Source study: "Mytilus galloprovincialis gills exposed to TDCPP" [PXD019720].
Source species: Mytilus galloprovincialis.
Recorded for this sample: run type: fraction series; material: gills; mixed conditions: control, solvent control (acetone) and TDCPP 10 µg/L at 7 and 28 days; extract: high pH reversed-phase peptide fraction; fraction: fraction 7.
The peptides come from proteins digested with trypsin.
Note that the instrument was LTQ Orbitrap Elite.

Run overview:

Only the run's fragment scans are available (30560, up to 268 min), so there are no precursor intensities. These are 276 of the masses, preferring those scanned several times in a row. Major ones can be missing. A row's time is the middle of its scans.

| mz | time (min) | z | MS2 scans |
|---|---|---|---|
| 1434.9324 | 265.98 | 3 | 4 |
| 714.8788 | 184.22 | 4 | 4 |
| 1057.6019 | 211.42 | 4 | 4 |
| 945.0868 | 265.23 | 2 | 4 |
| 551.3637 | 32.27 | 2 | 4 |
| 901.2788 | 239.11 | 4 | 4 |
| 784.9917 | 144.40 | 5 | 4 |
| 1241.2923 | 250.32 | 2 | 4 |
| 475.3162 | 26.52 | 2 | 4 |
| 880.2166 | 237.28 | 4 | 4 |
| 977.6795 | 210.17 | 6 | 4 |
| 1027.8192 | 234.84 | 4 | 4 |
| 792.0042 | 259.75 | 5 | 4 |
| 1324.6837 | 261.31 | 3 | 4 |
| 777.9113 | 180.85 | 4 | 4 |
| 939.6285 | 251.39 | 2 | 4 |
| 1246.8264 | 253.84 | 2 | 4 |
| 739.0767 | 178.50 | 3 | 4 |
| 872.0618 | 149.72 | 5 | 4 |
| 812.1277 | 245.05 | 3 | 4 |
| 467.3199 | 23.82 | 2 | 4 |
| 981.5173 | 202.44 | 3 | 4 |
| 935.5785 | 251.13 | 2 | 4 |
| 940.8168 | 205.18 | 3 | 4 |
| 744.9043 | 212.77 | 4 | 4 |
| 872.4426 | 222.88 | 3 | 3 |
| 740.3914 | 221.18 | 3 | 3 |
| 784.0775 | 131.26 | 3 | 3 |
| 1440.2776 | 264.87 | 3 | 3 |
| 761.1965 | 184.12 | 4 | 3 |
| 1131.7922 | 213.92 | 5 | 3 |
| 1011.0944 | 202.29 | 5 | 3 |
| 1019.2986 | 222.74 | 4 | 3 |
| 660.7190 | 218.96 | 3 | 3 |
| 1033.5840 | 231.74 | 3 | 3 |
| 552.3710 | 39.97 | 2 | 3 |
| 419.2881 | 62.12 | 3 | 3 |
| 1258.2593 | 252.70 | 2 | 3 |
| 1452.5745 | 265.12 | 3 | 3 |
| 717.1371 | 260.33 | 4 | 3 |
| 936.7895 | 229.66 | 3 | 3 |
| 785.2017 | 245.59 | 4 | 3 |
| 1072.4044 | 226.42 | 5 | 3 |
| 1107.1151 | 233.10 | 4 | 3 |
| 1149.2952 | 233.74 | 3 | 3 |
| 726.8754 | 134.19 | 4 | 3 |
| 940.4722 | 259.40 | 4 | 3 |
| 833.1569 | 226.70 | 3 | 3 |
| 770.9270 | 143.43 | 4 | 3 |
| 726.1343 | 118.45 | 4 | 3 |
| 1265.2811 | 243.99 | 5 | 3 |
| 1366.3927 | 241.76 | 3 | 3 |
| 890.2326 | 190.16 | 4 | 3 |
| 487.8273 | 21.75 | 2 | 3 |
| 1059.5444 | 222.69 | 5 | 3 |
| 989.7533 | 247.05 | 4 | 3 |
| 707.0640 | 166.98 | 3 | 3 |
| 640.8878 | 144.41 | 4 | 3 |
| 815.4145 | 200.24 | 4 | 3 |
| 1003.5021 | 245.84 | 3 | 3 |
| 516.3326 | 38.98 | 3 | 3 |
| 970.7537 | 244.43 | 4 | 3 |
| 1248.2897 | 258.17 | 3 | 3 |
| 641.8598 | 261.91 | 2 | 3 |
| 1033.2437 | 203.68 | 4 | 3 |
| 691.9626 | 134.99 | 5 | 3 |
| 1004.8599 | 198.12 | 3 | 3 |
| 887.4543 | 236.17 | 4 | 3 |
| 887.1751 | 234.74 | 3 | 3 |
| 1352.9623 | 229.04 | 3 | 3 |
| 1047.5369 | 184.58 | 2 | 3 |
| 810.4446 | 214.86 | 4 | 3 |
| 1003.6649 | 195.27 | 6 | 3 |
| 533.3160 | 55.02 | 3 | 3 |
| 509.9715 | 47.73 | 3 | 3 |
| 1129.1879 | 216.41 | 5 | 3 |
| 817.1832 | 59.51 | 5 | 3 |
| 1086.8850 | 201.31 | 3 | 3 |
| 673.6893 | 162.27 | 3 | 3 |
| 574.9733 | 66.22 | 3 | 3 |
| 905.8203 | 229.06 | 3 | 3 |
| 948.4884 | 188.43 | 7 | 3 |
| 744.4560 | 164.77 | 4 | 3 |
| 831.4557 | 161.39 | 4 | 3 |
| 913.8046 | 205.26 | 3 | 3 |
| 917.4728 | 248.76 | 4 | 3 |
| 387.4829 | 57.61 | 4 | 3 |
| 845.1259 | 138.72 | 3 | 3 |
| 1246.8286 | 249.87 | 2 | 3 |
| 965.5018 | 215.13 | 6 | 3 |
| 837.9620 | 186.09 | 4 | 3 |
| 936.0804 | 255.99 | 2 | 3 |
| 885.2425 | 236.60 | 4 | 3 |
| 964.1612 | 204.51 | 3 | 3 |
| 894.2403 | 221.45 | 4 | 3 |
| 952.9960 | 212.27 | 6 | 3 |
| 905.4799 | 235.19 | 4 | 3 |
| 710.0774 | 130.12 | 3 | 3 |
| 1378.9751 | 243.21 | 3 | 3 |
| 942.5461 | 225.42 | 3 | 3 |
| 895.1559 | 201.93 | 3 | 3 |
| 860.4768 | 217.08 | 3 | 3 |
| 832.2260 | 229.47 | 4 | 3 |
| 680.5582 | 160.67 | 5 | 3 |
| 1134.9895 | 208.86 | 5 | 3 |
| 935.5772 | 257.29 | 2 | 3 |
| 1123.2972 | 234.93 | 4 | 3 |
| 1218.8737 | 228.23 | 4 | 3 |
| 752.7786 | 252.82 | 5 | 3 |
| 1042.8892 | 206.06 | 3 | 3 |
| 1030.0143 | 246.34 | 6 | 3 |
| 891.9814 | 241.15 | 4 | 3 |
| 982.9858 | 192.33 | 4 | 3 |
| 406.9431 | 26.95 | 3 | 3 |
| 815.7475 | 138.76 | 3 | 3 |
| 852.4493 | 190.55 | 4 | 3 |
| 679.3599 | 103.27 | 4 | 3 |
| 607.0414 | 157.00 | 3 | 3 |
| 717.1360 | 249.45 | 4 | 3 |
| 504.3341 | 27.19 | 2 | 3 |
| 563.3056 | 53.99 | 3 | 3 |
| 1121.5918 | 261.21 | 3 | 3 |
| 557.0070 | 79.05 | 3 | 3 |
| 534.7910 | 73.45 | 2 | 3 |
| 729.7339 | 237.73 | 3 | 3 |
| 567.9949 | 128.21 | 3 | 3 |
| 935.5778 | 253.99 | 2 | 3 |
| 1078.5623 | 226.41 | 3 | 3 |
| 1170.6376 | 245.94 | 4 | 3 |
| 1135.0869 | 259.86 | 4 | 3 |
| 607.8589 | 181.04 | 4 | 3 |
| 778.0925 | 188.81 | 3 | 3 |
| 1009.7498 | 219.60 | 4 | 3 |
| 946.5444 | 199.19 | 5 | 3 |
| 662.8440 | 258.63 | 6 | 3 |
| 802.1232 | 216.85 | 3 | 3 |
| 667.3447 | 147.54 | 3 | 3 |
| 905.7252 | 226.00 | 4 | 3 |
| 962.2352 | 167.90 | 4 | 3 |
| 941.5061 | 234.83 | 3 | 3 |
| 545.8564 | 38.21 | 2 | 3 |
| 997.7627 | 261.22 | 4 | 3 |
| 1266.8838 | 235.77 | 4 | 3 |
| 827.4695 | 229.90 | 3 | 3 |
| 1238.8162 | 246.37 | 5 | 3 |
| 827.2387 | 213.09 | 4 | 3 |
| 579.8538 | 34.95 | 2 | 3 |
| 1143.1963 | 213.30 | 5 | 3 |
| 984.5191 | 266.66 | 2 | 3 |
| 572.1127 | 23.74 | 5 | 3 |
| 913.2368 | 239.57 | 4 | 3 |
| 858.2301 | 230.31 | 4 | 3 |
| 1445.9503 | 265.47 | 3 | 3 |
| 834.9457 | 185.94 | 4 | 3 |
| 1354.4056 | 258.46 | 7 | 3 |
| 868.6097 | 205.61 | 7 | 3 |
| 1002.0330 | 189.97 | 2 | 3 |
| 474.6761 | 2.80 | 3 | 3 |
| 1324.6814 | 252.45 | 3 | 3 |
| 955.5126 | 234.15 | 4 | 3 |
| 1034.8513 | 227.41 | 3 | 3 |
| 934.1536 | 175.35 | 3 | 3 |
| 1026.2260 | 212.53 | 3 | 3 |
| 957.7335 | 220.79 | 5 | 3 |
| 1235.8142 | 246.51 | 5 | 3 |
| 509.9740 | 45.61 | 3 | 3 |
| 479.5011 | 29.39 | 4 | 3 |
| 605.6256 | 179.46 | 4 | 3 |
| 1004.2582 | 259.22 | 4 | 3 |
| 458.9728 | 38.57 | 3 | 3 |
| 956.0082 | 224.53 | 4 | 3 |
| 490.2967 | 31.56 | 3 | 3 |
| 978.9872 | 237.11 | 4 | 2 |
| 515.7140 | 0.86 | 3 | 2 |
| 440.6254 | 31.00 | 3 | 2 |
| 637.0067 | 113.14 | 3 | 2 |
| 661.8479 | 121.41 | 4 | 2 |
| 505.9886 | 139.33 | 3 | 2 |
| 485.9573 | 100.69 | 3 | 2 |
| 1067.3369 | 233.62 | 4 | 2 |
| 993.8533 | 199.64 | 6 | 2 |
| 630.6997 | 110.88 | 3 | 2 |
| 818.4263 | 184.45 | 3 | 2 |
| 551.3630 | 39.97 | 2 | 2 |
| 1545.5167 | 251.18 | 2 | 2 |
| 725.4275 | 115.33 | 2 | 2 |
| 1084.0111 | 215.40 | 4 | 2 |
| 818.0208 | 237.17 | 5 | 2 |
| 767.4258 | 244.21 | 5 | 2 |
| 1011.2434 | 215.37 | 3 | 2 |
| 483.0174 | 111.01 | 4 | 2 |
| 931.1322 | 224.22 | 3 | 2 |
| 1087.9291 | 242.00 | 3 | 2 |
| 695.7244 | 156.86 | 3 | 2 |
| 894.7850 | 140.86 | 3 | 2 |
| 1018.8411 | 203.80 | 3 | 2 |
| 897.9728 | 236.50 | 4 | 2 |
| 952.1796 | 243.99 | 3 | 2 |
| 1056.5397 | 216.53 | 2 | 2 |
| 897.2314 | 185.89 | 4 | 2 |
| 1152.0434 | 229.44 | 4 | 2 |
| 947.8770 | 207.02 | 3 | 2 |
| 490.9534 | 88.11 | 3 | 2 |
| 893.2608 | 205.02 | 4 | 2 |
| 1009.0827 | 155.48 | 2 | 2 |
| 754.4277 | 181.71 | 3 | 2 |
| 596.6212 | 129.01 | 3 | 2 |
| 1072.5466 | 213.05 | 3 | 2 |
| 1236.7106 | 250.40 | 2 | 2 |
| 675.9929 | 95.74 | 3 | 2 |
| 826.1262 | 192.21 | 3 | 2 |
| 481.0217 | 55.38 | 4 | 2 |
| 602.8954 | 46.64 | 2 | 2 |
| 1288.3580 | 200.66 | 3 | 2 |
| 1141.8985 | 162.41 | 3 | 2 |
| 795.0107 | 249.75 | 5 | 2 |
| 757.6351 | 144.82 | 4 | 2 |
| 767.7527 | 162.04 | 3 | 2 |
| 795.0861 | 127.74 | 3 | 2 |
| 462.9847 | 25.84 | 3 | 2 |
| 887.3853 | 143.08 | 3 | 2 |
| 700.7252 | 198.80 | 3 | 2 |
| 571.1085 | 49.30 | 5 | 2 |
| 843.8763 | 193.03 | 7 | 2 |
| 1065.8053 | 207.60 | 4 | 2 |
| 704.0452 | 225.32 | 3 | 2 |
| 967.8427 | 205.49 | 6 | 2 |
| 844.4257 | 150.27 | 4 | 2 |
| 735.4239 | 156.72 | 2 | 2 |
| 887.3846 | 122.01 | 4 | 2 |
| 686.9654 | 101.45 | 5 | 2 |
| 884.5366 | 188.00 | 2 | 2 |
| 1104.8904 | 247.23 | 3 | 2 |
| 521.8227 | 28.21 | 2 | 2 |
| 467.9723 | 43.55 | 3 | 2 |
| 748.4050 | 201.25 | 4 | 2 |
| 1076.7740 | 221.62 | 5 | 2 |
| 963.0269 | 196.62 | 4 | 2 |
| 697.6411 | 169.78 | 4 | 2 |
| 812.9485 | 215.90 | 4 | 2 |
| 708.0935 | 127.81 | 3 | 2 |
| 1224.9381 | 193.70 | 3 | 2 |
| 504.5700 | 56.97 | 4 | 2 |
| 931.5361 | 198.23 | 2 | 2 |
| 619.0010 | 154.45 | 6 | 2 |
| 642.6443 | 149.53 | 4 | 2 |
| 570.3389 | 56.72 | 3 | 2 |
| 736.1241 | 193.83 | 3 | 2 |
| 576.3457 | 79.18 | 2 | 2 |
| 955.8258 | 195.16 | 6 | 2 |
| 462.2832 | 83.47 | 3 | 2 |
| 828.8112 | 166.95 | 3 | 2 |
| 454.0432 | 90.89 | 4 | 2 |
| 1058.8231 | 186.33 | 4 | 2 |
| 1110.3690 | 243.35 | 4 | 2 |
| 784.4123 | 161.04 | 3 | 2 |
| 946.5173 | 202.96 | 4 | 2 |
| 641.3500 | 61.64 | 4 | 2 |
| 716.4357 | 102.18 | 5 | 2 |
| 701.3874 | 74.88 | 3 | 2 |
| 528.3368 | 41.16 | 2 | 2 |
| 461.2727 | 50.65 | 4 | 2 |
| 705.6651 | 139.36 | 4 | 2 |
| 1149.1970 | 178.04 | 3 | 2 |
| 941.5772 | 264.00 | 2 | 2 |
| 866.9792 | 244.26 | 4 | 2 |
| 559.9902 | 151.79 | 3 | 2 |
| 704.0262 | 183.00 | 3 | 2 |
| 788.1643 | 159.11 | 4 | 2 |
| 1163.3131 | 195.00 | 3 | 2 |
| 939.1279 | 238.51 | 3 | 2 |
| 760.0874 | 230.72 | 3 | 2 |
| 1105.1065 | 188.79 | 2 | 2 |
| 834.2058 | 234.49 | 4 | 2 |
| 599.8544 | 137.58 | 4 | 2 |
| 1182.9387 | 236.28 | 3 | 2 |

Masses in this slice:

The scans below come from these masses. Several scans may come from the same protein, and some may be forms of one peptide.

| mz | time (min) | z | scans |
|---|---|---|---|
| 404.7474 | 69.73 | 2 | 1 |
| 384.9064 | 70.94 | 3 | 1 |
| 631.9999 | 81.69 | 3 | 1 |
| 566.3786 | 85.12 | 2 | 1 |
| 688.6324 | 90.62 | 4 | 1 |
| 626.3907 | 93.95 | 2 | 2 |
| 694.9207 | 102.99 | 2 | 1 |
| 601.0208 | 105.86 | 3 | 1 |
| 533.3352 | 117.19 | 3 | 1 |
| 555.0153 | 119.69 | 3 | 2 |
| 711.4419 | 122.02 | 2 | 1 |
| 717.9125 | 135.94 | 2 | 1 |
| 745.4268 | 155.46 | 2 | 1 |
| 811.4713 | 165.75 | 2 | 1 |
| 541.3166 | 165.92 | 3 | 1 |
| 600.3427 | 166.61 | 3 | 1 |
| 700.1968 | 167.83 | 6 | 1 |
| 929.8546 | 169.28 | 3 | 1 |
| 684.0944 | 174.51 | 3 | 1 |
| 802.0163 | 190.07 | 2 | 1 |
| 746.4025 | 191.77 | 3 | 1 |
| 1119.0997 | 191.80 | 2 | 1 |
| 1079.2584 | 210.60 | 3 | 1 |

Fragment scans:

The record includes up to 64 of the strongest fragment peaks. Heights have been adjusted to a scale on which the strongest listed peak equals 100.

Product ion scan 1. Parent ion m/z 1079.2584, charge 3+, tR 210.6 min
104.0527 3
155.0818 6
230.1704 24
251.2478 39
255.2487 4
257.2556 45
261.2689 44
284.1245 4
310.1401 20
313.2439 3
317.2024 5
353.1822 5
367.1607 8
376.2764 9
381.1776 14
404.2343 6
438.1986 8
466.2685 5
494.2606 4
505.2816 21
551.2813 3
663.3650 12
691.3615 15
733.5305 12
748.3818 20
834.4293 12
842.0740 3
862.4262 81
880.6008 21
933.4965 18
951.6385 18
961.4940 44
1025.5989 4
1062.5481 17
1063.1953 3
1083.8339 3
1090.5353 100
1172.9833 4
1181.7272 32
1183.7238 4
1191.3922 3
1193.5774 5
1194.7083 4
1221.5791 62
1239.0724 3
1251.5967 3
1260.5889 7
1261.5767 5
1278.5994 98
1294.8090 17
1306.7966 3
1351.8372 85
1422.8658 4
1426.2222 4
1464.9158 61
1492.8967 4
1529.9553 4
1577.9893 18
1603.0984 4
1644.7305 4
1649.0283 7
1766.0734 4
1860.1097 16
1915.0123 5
Assignments: y1 +K(tmt) 376.2764; y2 +K(tmt) 733.5305; y3 +F 880.6008; y4 +A 951.6385; y6 +TE 1181.7272; y7 +L 1294.8090; y8 +G 1351.8372; y9 +L 1464.9158; y10 +I 1577.9893; y11 +A 1649.0283; b1 +(tmt)-S 317.2024; b2 +S 404.2343; b3 +T 505.2816; b4 +W 691.3615; b5 +G 748.3818; b6 +N 862.4262; b7 +V 961.4940; b8 +E 1090.5353; b9 +M 1221.5791; b10 +G 1278.5994; b10-H2O 1260.5889; b10-NH3 1261.5767; a4 663.3650; a6 834.4293; a7 933.4965; a8 1062.5481; a9 1193.5774; GP internal 155.0818; PDA internal 284.1245; PPD internal 310.1401; GPPD internal 367.1607; PPDA internal 381.1776; PPDAI internal 494.2606; immonium M 104.0527; intact tag 230.1704
Matches:
1. (tmt)-SSTWGNVEMGPPDAILGLTEAFK(tmt)K(tmt): 0.99
Protein: Aspartate aminotransferase (MGAL_10B071831, A0A8B6G9A0)

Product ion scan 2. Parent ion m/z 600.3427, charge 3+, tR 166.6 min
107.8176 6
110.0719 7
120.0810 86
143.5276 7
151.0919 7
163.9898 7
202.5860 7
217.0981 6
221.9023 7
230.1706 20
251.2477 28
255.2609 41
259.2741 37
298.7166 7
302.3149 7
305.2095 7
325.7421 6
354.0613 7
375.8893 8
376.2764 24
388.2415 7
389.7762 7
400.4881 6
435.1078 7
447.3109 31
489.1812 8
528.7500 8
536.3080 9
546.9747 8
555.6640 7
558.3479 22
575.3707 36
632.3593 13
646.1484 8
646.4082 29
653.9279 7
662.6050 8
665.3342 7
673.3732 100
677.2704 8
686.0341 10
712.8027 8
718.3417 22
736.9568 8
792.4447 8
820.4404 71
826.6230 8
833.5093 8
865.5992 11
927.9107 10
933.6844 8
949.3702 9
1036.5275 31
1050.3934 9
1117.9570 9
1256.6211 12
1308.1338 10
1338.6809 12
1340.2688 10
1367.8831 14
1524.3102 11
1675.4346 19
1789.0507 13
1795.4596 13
Assignments: y1 +K(tmt) 376.2764; y2 +A 447.3109; y3 +Q 575.3707; y4 +A 646.4082; b2 +(tmt)-SA 388.2415; b4 +GL 558.3479; b5 +D 673.3732; b6 +F 820.4404; b8-H2O 1036.5275; a6 792.4447; immonium F 120.0810; intact tag 230.1706
Matches:
1. (tmt)-SAGLDFFSVAQAK(tmt): 0.99
Protein: Ciliary-associated calcium-binding coiled-coil protein 1 (MGAL_10B024594, A0A8B6GRP7)

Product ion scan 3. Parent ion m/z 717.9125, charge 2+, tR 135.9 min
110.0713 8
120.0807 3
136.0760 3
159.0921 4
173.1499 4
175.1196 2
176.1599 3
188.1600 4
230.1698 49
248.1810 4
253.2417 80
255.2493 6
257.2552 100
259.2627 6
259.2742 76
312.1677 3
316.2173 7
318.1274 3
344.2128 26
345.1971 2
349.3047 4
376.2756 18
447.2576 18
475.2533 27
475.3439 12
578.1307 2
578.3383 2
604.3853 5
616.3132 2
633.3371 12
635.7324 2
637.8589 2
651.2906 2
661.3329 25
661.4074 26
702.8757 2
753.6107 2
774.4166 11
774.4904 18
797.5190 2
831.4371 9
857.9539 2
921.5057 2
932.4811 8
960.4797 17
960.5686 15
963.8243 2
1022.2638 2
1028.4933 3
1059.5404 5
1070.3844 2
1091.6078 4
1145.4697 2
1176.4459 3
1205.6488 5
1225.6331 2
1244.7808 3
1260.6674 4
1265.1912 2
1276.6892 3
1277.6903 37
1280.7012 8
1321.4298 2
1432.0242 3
Assignments: y1 +K(tmt) 376.2756; y2 +V 475.3439; y3 +E 604.3853; y4 +G 661.4074; y5 +L 774.4904; y6 +W 960.5686; y7 +M 1091.6078; b1 +(tmt)-N 344.2128; b2 +M 475.2533; b3 +W 661.3329; b4 +L 774.4166; b5 +G 831.4371; b6 +E 960.4797; b7 +V 1059.5404; a1 316.2173; a2 447.2576; a3 633.3371; a6 932.4811; immonium W 159.0921; intact tag 230.1698
Matches:
1. (tmt)-NMWLGEVK(tmt): 0.99
Protein: Aspartate aminotransferase (MGAL_10B071831, A0A8B6G9A0)

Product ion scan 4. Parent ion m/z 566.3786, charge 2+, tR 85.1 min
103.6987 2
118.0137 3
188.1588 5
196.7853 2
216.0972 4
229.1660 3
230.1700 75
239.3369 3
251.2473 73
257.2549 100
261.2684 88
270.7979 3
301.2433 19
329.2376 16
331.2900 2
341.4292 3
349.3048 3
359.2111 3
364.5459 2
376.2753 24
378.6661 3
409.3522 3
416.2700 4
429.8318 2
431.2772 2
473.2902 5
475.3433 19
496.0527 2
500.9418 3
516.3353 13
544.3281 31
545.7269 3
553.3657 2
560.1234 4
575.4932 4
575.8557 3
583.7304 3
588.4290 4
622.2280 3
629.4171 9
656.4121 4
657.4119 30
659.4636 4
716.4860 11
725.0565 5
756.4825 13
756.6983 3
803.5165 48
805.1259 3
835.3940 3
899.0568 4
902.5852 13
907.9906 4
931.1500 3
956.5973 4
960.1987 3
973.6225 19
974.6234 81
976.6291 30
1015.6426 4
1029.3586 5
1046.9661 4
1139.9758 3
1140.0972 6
Assignments: y1 +K(tmt) 376.2753; y2 +V 475.3433; y3 +I 588.4290; y4 +A 659.4636; y5 +G 716.4860; y6 +S 803.5165; b1 +(tmt)-V 329.2376; b2 +S 416.2700; b3 +G 473.2902; b4 +A 544.3281; b5 +I 657.4119; b6 +V 756.4825; a1 301.2433; a4 516.3353; a5 629.4171; SGA internal 216.0972; intact tag 230.1700
Matches:
1. (tmt)-VSGAIVK(tmt): 0.99
Protein: Insulin-like growth factor 2 mRNA-binding protein 1 (MGAL_10B074132, A0A8B6DGX5)

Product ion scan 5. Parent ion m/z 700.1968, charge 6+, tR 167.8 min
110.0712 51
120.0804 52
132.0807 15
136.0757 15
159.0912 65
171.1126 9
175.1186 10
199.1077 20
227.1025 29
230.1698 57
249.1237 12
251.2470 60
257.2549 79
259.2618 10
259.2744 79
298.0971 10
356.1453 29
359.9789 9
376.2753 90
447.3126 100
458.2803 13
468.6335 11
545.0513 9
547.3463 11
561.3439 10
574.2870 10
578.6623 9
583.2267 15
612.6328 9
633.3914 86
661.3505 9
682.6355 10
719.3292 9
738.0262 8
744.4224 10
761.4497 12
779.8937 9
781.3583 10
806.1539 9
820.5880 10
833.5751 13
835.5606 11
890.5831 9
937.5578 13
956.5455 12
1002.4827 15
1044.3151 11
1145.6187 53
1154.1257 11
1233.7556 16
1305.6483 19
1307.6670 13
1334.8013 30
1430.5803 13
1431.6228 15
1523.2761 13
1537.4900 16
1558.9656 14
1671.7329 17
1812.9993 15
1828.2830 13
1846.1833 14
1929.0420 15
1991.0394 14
Assignments: y1 +K(tmt) 376.2753; y2 +A 447.3126; y3 +W 633.3914; y4 +Q 761.4497; y7 +PTW 1145.6187; y8 +C(cam) 1305.6483; b7 1233.7556; b8 +T 1334.8013; y4-NH3 744.4224; VA internal 171.1126; TP internal 199.1077; PE internal 227.1025; HC(cam) internal 298.0971; PEE internal 356.1453; immonium H 110.0712; immonium F 120.0804; immonium W 159.0912; intact tag 230.1698
Matches:
1. (tmt)-FK(tmt)ETGVLTPEEFVAAGDHMVHHC(cam)PTWQWAK(tmt): 0.90
Protein: Ubiquitin-like-conjugating enzyme ATG3 (MGAL_10B008889, A0A8B6HFH4)

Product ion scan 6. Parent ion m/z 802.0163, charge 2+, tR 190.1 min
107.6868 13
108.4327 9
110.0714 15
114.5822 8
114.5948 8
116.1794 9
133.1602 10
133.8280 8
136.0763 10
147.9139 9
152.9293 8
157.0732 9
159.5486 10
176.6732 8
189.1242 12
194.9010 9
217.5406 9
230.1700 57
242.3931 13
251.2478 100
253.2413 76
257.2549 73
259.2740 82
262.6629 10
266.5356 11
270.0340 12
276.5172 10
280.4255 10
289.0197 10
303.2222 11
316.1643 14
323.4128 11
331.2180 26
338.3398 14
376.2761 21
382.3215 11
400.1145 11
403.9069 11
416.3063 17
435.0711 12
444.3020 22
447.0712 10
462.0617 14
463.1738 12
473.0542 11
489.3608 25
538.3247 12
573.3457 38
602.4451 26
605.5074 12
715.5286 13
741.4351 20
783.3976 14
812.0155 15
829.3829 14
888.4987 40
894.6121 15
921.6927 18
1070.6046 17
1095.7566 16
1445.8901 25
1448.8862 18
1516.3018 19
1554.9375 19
Assignments: y1 +K(tmt) 376.2761; y2 +L 489.3608; y3 +L 602.4451; y4 +L 715.5286; b1 +(tmt)-T 331.2180; b2 +I 444.3020; b3 +E 573.3457; b5 +PA 741.4351; b6 +F 888.4987; a1 303.2222; a2 416.3063; PAF internal 316.1643; intact tag 230.1700
Matches:
1. (tmt)-TIEPAFLLLK(tmt): 0.99
Protein: MORN repeat-containing protein (MGAL_10B010286, A0A8B6HFB9)

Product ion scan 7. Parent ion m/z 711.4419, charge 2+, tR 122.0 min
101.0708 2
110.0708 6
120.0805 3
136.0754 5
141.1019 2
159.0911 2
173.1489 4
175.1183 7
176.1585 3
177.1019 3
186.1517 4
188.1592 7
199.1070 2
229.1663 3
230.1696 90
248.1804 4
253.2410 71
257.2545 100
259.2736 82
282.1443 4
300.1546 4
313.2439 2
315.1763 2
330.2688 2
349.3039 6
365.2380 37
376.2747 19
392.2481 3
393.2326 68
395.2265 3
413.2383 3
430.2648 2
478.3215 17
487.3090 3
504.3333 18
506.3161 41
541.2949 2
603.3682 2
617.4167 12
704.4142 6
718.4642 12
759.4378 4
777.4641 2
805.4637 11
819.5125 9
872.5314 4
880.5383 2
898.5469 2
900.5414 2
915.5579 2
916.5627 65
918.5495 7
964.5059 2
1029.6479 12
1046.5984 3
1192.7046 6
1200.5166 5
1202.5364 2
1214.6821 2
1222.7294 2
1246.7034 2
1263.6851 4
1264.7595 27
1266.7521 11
Assignments: y1 +K(tmt) 376.2747; y2 +Q 504.3333; y3 +L 617.4167; y4 +T 718.4642; y5 +T 819.5125; y6 +P 916.5627; y7 +L 1029.6479; b1 +(tmt)-Y 393.2326; b2 +L 506.3161; b3 +P 603.3682; b4 +T 704.4142; b5 +T 805.4637; b6 +L 918.5495; b7 +Q 1046.5984; y2-NH3 487.3090; y6-H2O 898.5469; b6-H2O 900.5414; a1 365.2380; a2 478.3215; a5 777.4641; PT internal 199.1070; PTT-H2O internal 282.1443; PTT internal 300.1546; LPTT internal 413.2383; PTTLQ internal 541.2949; immonium Q 101.0708; immonium Y 136.0754; intact tag 230.1696
Matches:
1. (tmt)-YLPTTLQK(tmt): 0.99
Protein: alpha-L-fucosidase (MGAL_10B077546, A0A8B6C5K4)

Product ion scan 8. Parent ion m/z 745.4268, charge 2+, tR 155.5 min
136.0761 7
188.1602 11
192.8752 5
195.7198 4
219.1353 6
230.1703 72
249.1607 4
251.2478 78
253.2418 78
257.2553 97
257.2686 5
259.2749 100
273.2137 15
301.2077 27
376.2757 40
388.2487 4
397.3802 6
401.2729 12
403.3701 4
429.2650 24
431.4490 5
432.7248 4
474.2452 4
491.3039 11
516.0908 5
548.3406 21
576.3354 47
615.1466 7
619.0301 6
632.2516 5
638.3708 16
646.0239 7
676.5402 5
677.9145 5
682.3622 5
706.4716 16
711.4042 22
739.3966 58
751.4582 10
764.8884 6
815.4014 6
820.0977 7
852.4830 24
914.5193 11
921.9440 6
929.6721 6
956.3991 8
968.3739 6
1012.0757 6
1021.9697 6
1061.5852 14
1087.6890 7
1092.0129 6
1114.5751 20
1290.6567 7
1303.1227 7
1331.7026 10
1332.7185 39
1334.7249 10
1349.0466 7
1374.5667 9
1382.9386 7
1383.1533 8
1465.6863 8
Assignments: y1 +K(tmt) 376.2757; y2 +D 491.3039; y3 +F 638.3708; y4 +I 751.4582; y5 +Y 914.5193; y6 +F 1061.5852; b1 +(tmt)-A 301.2077; b2 +Q 429.2650; b3 +F 576.3354; b4 +Y 739.3966; b5 +I 852.4830; b7 +FD 1114.5751; a1 273.2137; a2 401.2729; a3 548.3406; a4 711.4042; immonium Y 136.0761; intact tag 230.1703
Matches:
1. (tmt)-AQFYIFDK(tmt): 0.99
Protein: Insulin-like growth factor 2 mRNA-binding protein 1 (MGAL_10B074132, A0A8B6DGX5)

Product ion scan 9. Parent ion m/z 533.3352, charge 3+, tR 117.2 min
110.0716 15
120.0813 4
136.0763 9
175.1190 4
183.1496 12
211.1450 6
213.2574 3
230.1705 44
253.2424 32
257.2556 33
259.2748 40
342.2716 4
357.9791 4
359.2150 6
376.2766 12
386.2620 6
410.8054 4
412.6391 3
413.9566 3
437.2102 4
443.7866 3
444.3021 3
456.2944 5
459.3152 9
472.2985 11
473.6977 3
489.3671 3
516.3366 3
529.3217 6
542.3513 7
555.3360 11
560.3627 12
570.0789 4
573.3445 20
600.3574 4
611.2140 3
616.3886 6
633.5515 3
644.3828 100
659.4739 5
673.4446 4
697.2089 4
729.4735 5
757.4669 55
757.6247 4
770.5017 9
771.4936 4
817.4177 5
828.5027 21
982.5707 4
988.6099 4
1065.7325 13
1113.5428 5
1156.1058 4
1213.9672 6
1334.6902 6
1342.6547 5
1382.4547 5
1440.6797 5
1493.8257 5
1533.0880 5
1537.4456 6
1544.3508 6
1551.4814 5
Assignments: no assignments
Matches: unknown

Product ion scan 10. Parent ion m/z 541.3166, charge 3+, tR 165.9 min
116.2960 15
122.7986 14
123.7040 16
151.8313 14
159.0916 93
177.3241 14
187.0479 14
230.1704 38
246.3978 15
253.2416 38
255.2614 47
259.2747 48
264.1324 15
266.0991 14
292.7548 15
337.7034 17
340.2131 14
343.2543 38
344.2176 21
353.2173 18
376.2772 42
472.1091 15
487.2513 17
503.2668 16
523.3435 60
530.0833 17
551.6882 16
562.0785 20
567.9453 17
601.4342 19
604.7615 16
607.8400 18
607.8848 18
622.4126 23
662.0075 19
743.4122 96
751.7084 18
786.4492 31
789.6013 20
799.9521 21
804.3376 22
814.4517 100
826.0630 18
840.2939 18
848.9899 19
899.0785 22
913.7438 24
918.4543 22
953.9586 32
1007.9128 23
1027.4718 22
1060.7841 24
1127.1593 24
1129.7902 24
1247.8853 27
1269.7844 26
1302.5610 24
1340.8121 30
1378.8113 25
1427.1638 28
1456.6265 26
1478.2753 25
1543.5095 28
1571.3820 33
Assignments: y1 +K(tmt) 376.2772; y2 +F 523.3435; y3 +V 622.4126; b1 +(tmt)-I 343.2543; b5 743.4122; b6 +A 814.4517; immonium W 159.0916; intact tag 230.1704
Matches:
1. (tmt)-IPSTDAWVFK(tmt): 0.99
Protein: alpha-L-fucosidase (MGAL_10B077546, A0A8B6C5K4)

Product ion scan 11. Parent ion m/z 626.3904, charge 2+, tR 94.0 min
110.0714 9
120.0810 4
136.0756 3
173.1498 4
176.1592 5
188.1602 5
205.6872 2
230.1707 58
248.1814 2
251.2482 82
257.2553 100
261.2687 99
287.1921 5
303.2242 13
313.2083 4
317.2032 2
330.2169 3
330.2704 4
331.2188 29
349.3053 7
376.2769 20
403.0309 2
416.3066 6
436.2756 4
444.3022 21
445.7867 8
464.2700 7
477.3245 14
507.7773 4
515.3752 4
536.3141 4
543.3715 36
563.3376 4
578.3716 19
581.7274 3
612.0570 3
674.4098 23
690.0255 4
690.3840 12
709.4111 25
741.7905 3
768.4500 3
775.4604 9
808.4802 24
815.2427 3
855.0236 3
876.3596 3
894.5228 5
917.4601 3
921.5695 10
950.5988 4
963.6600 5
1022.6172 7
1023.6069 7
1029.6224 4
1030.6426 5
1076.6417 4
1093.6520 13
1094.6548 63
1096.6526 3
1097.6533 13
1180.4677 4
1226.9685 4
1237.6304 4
Assignments: y1 +K(tmt) 376.2769; y2 +T 477.3245; y3 +T 578.3716; y4 +M 709.4111; y5 +V 808.4802; y6 +I 921.5695; b1 +(tmt)-T 331.2188; b2 +I 444.3022; b3 +V 543.3715; b4 +M 674.4098; b5 +T 775.4604; a1 303.2242; a2 416.3066; a3 515.3752; intact tag 230.1707
Matches:
1. (tmt)-TIVMTTK(tmt): 0.99
Protein: protein-tyrosine-phosphatase (MGAL_10B073962, A0A8B6CWI5)

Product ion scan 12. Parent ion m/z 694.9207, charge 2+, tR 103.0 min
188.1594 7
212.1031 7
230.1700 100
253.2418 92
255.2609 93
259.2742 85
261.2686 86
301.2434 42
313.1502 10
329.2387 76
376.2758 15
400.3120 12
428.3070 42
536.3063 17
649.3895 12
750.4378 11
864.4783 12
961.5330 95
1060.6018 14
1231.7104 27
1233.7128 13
Assignments: y1 +K(tmt) 376.2758; y2 +C(cam) 536.3063; y3 +L 649.3895; y4 +T 750.4378; y5 +N 864.4783; y6 +P 961.5330; y7 +V 1060.6018; b1 +(tmt)-V 329.2387; b2 +V 428.3070; a1 301.2434; a2 400.3120; PN internal 212.1031; PNT internal 313.1502; intact tag 230.1700
Matches:
1. (tmt)-VVPNTLC(cam)K(tmt): 0.99
Protein: Luciferin 4-monooxygenase (MGAL_10B089399, A0A8B6FHM2)

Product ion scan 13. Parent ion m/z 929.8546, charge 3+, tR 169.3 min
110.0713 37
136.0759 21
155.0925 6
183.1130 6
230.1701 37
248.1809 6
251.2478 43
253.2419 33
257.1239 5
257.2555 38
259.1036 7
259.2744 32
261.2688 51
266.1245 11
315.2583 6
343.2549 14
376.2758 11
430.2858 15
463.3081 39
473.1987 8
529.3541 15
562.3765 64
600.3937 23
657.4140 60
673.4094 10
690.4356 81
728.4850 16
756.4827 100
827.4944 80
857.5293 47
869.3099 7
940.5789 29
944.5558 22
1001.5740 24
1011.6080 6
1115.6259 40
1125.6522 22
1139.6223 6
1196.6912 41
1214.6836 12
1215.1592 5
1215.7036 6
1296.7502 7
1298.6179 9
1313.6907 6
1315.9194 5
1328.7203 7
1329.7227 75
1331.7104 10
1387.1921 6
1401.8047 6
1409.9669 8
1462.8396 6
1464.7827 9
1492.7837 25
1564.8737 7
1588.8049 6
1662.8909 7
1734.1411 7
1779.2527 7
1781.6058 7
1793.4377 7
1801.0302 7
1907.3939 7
Assignments: y1 +K(tmt) 376.2758; y2 +S 463.3081; y3 +V 562.3765; y4 +Q 690.4356; y5 +H 827.4944; y6 +I 940.5789; y7 +A 1011.6080; y8 +N 1125.6522; y9 +A 1196.6912; b1 +(tmt)-I 343.2549; b2 +S 430.2858; b3 +V 529.3541; b4 +A 600.3937; b5 +G 657.4140; b6 +V 756.4827; b7 +T 857.5293; b8 +S 944.5558; b9 +G 1001.5740; b10 +N 1115.6259; b11 +V 1214.6836; b12 +D 1329.7227; b13 +Y 1492.7837; b15 +VA 1662.8909; y4-NH3 673.4094; a1 315.2583; a6 728.4850; a13 1464.7827; ANA internal 257.1239; SGN internal 259.1036; HQ internal 266.1245; immonium H 110.0713; immonium Y 136.0759; intact tag 230.1701
Matches:
1. (tmt)-ISVAGVTSGNVDYVANAIHQVSK(tmt): 0.99
Protein: Aspartate aminotransferase (MGAL_10B071831, A0A8B6G9A0)

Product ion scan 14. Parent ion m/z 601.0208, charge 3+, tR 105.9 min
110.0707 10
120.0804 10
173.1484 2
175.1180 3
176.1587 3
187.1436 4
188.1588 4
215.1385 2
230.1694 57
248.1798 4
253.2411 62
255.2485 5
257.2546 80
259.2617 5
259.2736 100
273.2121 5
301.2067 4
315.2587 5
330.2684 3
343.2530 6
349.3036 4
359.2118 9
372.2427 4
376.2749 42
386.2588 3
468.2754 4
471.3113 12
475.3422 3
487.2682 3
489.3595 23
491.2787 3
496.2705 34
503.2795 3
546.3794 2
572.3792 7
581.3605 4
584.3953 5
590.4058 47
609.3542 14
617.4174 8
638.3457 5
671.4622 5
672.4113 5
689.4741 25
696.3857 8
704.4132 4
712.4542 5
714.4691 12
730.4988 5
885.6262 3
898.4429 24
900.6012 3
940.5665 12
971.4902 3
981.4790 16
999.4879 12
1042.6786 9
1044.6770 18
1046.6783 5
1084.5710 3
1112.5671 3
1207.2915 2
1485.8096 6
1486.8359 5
Assignments: y1 +K(tmt) 376.2749; y2 +I 489.3595; y3 +T 590.4058; y4 +V 689.4741; b1 +(tmt)-E 359.2118; b2 +H 496.2705; b3 +L 609.3542; b4 +S 696.3857; b6 +SD 898.4429; b7 +T 999.4879; b8 +L 1112.5671; y4-H2O 671.4622; b7-H2O 981.4790; a2 468.2754; a3 581.3605; a7 971.4902; immonium H 110.0707; intact tag 230.1694
Matches:
1. (tmt)-EHLSSDTLVTIK(tmt): 0.99
Protein: Insulin-like growth factor 2 mRNA-binding protein 1 (MGAL_10B074132, A0A8B6DGX5)

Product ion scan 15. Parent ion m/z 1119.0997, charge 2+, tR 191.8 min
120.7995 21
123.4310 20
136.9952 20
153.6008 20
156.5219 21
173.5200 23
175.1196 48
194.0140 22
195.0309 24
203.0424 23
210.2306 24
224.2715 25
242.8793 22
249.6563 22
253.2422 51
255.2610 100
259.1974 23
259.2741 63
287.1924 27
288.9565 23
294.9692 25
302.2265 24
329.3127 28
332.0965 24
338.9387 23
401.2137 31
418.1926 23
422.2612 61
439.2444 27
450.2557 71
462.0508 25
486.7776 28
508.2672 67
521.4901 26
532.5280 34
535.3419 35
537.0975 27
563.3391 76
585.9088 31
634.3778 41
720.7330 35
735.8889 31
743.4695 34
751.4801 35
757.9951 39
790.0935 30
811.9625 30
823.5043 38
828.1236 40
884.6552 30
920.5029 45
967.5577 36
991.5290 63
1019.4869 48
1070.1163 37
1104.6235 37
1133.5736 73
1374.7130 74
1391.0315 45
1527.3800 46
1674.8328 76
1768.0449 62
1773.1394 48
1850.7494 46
Assignments: y1 +R 175.1196; y3 +FW 508.2672; y9 1133.5736; y12 +GAL 1374.7130; b1 +(tmt)-G 287.1924; b2 +Y 450.2557; b3 +I 563.3391; b4 +A 634.3778; b7 +TQG 920.5029; b8 +A 991.5290; b9 +L 1104.6235; y8-NH3 1019.4869; a1 259.1974; a2 422.2612; a3 535.3419
Matches:
1. (tmt)-GYIATQGALPNTVVDFWR: 0.99
Protein: protein-tyrosine-phosphatase (MGAL_10B073962, A0A8B6CWI5)

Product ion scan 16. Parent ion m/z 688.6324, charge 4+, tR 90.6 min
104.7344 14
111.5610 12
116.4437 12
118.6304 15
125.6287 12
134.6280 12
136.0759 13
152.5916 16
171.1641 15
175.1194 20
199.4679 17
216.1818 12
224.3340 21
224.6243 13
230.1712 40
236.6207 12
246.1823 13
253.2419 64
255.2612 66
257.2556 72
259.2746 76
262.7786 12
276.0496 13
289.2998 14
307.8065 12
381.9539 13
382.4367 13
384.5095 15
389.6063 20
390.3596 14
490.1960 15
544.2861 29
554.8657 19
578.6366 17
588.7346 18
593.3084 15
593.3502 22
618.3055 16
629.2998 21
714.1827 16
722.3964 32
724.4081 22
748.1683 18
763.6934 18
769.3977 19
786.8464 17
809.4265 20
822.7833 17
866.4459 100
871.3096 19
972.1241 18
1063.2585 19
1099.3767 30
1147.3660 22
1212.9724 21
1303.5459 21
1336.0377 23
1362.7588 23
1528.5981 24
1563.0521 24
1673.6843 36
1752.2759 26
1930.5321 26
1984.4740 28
Assignments: y1 +R 175.1194; y5 544.2861; y7 +PQ 769.3977; y8 +P 866.4459; b3 +(tmt)-YTV 593.3502; b4 +E 722.3964; b5 +S 809.4265; immonium Y 136.0759; intact tag 230.1712
Matches:
1. (tmt)-YTVESVARPTSRPIVPPQPANSR: 0.90
Protein: protein-tyrosine-phosphatase (MGAL_10B073962, A0A8B6CWI5)

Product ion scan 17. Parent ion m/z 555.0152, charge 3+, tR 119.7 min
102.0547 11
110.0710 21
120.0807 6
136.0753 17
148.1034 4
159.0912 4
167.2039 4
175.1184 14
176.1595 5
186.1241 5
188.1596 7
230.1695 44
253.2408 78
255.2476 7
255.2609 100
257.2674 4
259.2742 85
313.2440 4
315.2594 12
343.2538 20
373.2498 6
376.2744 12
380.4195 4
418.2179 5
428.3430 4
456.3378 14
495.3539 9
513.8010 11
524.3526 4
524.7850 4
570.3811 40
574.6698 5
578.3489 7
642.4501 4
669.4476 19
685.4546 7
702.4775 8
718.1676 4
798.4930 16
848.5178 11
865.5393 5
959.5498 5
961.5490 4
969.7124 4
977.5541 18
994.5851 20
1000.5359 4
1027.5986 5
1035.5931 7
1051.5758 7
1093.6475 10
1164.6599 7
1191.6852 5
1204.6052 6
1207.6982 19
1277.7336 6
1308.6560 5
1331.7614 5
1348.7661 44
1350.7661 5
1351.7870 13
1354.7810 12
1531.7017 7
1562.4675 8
Assignments: y1 +R 175.1184; y4 +GK(tmt)L 702.4775; y5 +Y 865.5393; y6 +E 994.5851; y7 +V 1093.6475; y8 +N 1207.6982; b1 +(tmt)-L 343.2538; b2 +I 456.3378; b3 +N 570.3811; b4 +V 669.4476; b5 +E 798.4930; b6 +Y 961.5490; y4-NH3 685.4546; y5-NH3 848.5178; y6-NH3 977.5541; a1 315.2594; a2 428.3430; YGK(tmt) internal 578.3489; immonium E 102.0547; immonium Y 136.0753; intact tag 230.1695
Matches:
1. (tmt)-LINVEYGK(tmt)LR: 0.99
Protein: Large ribosomal subunit protein eL14 (MGAL_10B086281, A0A8B6G756)

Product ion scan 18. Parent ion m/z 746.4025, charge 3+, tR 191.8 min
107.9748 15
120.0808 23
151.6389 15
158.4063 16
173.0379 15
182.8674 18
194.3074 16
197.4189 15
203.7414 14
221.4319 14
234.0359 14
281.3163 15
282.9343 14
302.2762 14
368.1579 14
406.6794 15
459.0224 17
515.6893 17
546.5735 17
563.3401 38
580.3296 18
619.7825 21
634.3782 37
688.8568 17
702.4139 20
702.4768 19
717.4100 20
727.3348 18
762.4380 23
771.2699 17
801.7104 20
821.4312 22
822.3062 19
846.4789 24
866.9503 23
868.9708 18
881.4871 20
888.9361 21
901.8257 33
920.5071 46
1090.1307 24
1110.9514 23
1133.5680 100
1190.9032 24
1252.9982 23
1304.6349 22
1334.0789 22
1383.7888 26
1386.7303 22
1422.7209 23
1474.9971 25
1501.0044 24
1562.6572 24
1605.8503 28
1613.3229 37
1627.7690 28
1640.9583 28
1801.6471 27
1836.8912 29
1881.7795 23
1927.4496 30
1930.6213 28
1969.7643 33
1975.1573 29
Same neutral mass as scan 15, in a different charge state and at about the same time. Shared peaks include scan 15's b3, b4, b7 and y9.
Assignments: y6 821.4312; y9 +PNT 1133.5680; b3 +(tmt)-GYI 563.3401; b4 +A 634.3782; b7 +TQG 920.5071; b5-H2O 717.4100; immonium F 120.0808
Matches:
1. (tmt)-GYIATQGALPNTVVDFWR: 0.90
Protein: protein-tyrosine-phosphatase (MGAL_10B073962, A0A8B6CWI5)

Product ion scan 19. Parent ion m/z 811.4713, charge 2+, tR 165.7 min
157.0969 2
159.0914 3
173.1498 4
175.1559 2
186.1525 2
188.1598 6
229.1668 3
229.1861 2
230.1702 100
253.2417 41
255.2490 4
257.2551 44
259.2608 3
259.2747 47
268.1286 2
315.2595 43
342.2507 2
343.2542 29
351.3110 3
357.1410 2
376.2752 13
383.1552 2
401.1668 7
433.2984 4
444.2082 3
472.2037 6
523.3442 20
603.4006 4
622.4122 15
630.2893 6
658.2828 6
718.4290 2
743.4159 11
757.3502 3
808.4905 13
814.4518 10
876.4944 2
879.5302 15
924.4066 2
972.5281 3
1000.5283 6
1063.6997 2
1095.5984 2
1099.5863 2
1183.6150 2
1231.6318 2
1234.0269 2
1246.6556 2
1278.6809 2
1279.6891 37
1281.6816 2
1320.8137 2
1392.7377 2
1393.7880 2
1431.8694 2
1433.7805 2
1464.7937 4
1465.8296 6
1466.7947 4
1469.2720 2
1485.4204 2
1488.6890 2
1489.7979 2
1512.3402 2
Same neutral mass as scan 10, at another charge and at about the same time. Shared peaks include scan 10's b1, b5, b6, y1, y2 and y3.
Assignments: y1 +K(tmt) 376.2752; y2 +F 523.3442; y3 +V 622.4122; y4 +W 808.4905; y5 +A 879.5302; y7 +TD 1095.5984; y9 +PS 1279.6891; b1 +(tmt)-I 343.2542; b5 743.4159; b6 +A 814.4518; b7 +W 1000.5283; b9 +VF 1246.6556; a1 315.2595; a7 972.5281; PSTD internal 401.1668; PSTDA internal 472.2037; PSTDAW internal 658.2828; immonium W 159.0914; intact tag 230.1702
Matches:
1. (tmt)-IPSTDAWVFK(tmt): 0.99
Protein: alpha-L-fucosidase (MGAL_10B077546, A0A8B6C5K4)

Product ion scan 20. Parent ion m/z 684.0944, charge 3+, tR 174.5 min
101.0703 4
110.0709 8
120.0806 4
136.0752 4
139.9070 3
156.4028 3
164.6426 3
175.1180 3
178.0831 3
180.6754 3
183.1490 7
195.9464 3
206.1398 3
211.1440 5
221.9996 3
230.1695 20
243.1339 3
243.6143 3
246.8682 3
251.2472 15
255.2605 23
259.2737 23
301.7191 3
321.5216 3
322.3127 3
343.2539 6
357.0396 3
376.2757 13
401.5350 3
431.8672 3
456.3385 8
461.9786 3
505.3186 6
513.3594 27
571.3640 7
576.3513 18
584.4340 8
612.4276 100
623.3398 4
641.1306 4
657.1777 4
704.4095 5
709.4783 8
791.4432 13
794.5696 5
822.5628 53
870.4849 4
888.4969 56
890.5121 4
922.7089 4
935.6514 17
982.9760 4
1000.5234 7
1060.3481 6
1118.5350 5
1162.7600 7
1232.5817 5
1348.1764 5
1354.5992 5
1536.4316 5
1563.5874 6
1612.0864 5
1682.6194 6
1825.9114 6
Assignments: y1 +K(tmt) 376.2757; y2 +E 505.3186; y3 +A 576.3513; y4 +Q 704.4095; y5 +S 791.4432; y6 +P 888.4969; b1 +(tmt)-L 343.2539; b2 +L 456.3385; b3 +G 513.3594; b4 +V 612.4276; b5 +P 709.4783; b6 +I 822.5628; b7 +I 935.6514; b9 +VQ 1162.7600; y6-H2O 870.4849; a4 584.4340; a6 794.5696; PI-CO internal 183.1490; PI internal 211.1440; immonium Q 101.0703; intact tag 230.1695
Matches:
1. (tmt)-LLGVPIIVQPSQAEK(tmt): 0.99
Protein: RNA-binding protein 39 (MGAL_10B015729, A0A8B6GHX5)

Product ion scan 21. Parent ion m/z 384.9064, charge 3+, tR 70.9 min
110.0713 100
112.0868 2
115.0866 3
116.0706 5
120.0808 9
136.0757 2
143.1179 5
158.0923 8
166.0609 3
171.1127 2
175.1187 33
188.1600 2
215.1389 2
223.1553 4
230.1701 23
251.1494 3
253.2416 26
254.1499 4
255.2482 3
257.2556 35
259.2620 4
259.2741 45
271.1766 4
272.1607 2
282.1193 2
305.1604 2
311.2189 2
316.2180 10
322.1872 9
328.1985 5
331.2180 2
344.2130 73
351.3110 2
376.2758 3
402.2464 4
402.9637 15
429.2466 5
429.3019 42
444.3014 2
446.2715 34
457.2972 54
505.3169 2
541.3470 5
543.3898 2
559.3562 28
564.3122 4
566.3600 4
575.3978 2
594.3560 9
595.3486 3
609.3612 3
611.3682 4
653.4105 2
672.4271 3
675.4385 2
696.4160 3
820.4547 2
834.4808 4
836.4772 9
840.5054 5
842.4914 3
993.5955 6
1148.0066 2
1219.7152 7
Assignments: y1 +R 175.1187; y4 +TGI 446.2715; y5 +L 559.3562; y6 +H 696.4160; b1 +(tmt)-N 344.2130; b2 +I 457.2972; b3 +H 594.3560; y1-NH3 158.0923; y2-NH3 271.1766; y3-NH3 328.1985; y4-NH3 429.2466; y5-H2O 541.3470; a1 316.2180; a2 429.3019; a3 566.3600; GI-CO internal 143.1179; GI internal 171.1127; LT internal 215.1389; IH-CO internal 223.1553; IH internal 251.1494; LTG-H2O internal 254.1499; LTG internal 272.1607; immonium H 110.0713; immonium R-NH3 112.0868; intact tag 230.1701
Matches:
1. (tmt)-NIHLTGIR: 0.95
Protein: Large ribosomal subunit protein eL14 (MGAL_10B086281, A0A8B6G756)

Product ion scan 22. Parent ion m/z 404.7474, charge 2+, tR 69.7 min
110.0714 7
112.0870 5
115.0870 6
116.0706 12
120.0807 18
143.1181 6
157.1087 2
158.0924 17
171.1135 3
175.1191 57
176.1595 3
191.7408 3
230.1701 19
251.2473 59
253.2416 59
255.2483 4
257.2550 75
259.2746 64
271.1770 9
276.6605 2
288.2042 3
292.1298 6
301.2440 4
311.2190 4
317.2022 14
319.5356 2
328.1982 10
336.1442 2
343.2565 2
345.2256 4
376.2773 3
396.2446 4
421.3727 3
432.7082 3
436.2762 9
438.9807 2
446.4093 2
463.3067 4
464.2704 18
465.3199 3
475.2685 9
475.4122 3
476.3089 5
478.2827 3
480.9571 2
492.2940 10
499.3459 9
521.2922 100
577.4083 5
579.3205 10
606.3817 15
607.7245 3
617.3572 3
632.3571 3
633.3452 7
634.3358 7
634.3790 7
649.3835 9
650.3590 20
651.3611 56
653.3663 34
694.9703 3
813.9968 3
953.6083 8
Assignments: no assignments
Matches: no confident match

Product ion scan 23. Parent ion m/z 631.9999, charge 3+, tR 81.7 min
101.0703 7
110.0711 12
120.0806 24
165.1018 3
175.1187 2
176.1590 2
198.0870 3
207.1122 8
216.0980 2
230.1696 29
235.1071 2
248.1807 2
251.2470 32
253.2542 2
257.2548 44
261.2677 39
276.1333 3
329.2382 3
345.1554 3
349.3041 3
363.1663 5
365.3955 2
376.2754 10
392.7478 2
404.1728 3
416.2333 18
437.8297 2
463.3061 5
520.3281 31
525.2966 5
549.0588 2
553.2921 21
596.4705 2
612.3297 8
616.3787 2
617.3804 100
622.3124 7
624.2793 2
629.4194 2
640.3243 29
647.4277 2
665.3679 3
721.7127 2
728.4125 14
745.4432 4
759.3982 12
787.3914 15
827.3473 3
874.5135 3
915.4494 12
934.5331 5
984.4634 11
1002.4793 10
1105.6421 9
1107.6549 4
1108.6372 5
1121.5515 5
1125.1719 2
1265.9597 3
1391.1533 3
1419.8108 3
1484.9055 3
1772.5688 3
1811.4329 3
Assignments: y1 +K(tmt) 376.2754; y2 +S 463.3061; y3 +G 520.3281; y4 +P 617.3804; y5 +Q 745.4432; b2 +(tmt)-GE 416.2333; b3 +H 553.2921; b4 +S 640.3243; b5 +F 787.3914; b6 +Q 915.4494; b7 +S 1002.4793; y5-NH3 728.4125; b4-H2O 622.3124; b7-H2O 984.4634; a3 525.2966; a4 612.3297; a5 759.3982; QS-H2O internal 198.0870; SF-CO internal 207.1122; QS internal 216.0980; SF internal 235.1071; FQ internal 276.1333; SFQ-H2O internal 345.1554; SFQ internal 363.1663; immonium Q 101.0703; immonium H 110.0711; immonium F 120.0806; intact tag 230.1696
Matches:
1. (tmt)-GEHSFQSFQPGSK(tmt): 0.99
Protein: Heat shock 70 kDa protein 12A (MGAL_10B010042, A0A8B6BF19)

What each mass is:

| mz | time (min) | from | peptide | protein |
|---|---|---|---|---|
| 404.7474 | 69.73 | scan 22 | unlabelled | - |
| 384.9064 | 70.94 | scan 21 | (tmt)-NIHLTGIR | Large ribosomal subunit protein eL14 (A0A8B6G756) |
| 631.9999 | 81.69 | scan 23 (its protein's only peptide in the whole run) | (tmt)-GEHSFQSFQPGSK(tmt) | Heat shock 70 kDa protein 12A (A0A8B6BF19) (rests on one peptide) |
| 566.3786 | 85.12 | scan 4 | (tmt)-VSGAIVK(tmt) | Insulin-like growth factor 2 mRNA-binding protein 1 (A0A8B6DGX5) |
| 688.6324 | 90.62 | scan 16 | (tmt)-YTVESVARPTSRPIVPPQPANSR | protein-tyrosine-phosphatase (A0A8B6CWI5) |
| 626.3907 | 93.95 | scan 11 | (tmt)-TIVMTTK(tmt) | protein-tyrosine-phosphatase (A0A8B6CWI5) |
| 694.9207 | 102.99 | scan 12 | (tmt)-VVPNTLC(cam)K(tmt) | Luciferin 4-monooxygenase (A0A8B6FHM2) |
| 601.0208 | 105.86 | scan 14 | (tmt)-EHLSSDTLVTIK(tmt) | Insulin-like growth factor 2 mRNA-binding protein 1 (A0A8B6DGX5) |
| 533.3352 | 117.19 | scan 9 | unlabelled | - |
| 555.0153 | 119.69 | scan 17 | (tmt)-LINVEYGK(tmt)LR | Large ribosomal subunit protein eL14 (A0A8B6G756) |
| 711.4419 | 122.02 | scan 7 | (tmt)-YLPTTLQK(tmt) | alpha-L-fucosidase (A0A8B6C5K4) |
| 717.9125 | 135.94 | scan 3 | (tmt)-NMWLGEVK(tmt) | Aspartate aminotransferase (A0A8B6G9A0) |
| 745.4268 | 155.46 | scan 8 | (tmt)-AQFYIFDK(tmt) | Insulin-like growth factor 2 mRNA-binding protein 1 (A0A8B6DGX5) |
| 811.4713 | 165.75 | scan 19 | (tmt)-IPSTDAWVFK(tmt) | alpha-L-fucosidase (A0A8B6C5K4) |
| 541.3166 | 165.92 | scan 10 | (tmt)-IPSTDAWVFK(tmt) | alpha-L-fucosidase (A0A8B6C5K4) |
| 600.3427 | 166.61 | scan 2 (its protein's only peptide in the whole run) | (tmt)-SAGLDFFSVAQAK(tmt) | Ciliary-associated calcium-binding coiled-coil protein 1 (A0A8B6GRP7) (rests on one peptide) |
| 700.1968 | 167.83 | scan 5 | (tmt)-FK(tmt)ETGVLTPEEFVAAGDHMVHHC(cam)PTWQWAK(tmt) | Ubiquitin-like-conjugating enzyme ATG3 (A0A8B6HFH4) |
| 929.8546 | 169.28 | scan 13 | (tmt)-ISVAGVTSGNVDYVANAIHQVSK(tmt) | Aspartate aminotransferase (A0A8B6G9A0) |
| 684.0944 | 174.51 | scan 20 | (tmt)-LLGVPIIVQPSQAEK(tmt) | RNA-binding protein 39 (A0A8B6GHX5) |
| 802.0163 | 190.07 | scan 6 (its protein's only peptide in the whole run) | (tmt)-TIEPAFLLLK(tmt) | MORN repeat-containing protein (A0A8B6HFB9) (rests on one peptide) |
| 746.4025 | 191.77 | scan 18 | (tmt)-GYIATQGALPNTVVDFWR | protein-tyrosine-phosphatase (A0A8B6CWI5) |
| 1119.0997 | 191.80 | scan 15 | (tmt)-GYIATQGALPNTVVDFWR | protein-tyrosine-phosphatase (A0A8B6CWI5) |
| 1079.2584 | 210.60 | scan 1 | (tmt)-SSTWGNVEMGPPDAILGLTEAFK(tmt)K(tmt) | Aspartate aminotransferase (A0A8B6G9A0) |

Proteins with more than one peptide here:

- Scans 1, 3 and 13: 3 peptides of Aspartate aminotransferase (MGAL_10B071831, A0A8B6G9A0). These scans cover residues 28-51, 336-343 and 406-428 of its 428 residues.
- Scans 4, 8 and 14: 3 peptides of Insulin-like growth factor 2 mRNA-binding protein 1 (MGAL_10B074132, A0A8B6DGX5). These scans cover residues 237-248, 494-501 and 544-550 of its 622 residues.
- Scans 7, 10 and 19: 2 peptides of alpha-L-fucosidase (MGAL_10B077546, A0A8B6C5K4). These scans cover residues 267-274 and 441-450 of its 456 residues.
- Scans 11, 15, 16 and 18: 3 peptides of protein-tyrosine-phosphatase (MGAL_10B073962, A0A8B6CWI5). These scans cover residues 235-252, 261-267 and 468-490 of its 519 residues.
- Scans 17 and 21: 2 peptides of Large ribosomal subunit protein eL14 (MGAL_10B086281, A0A8B6G756). These scans cover residues 67-74 and 135-144 of its 164 residues.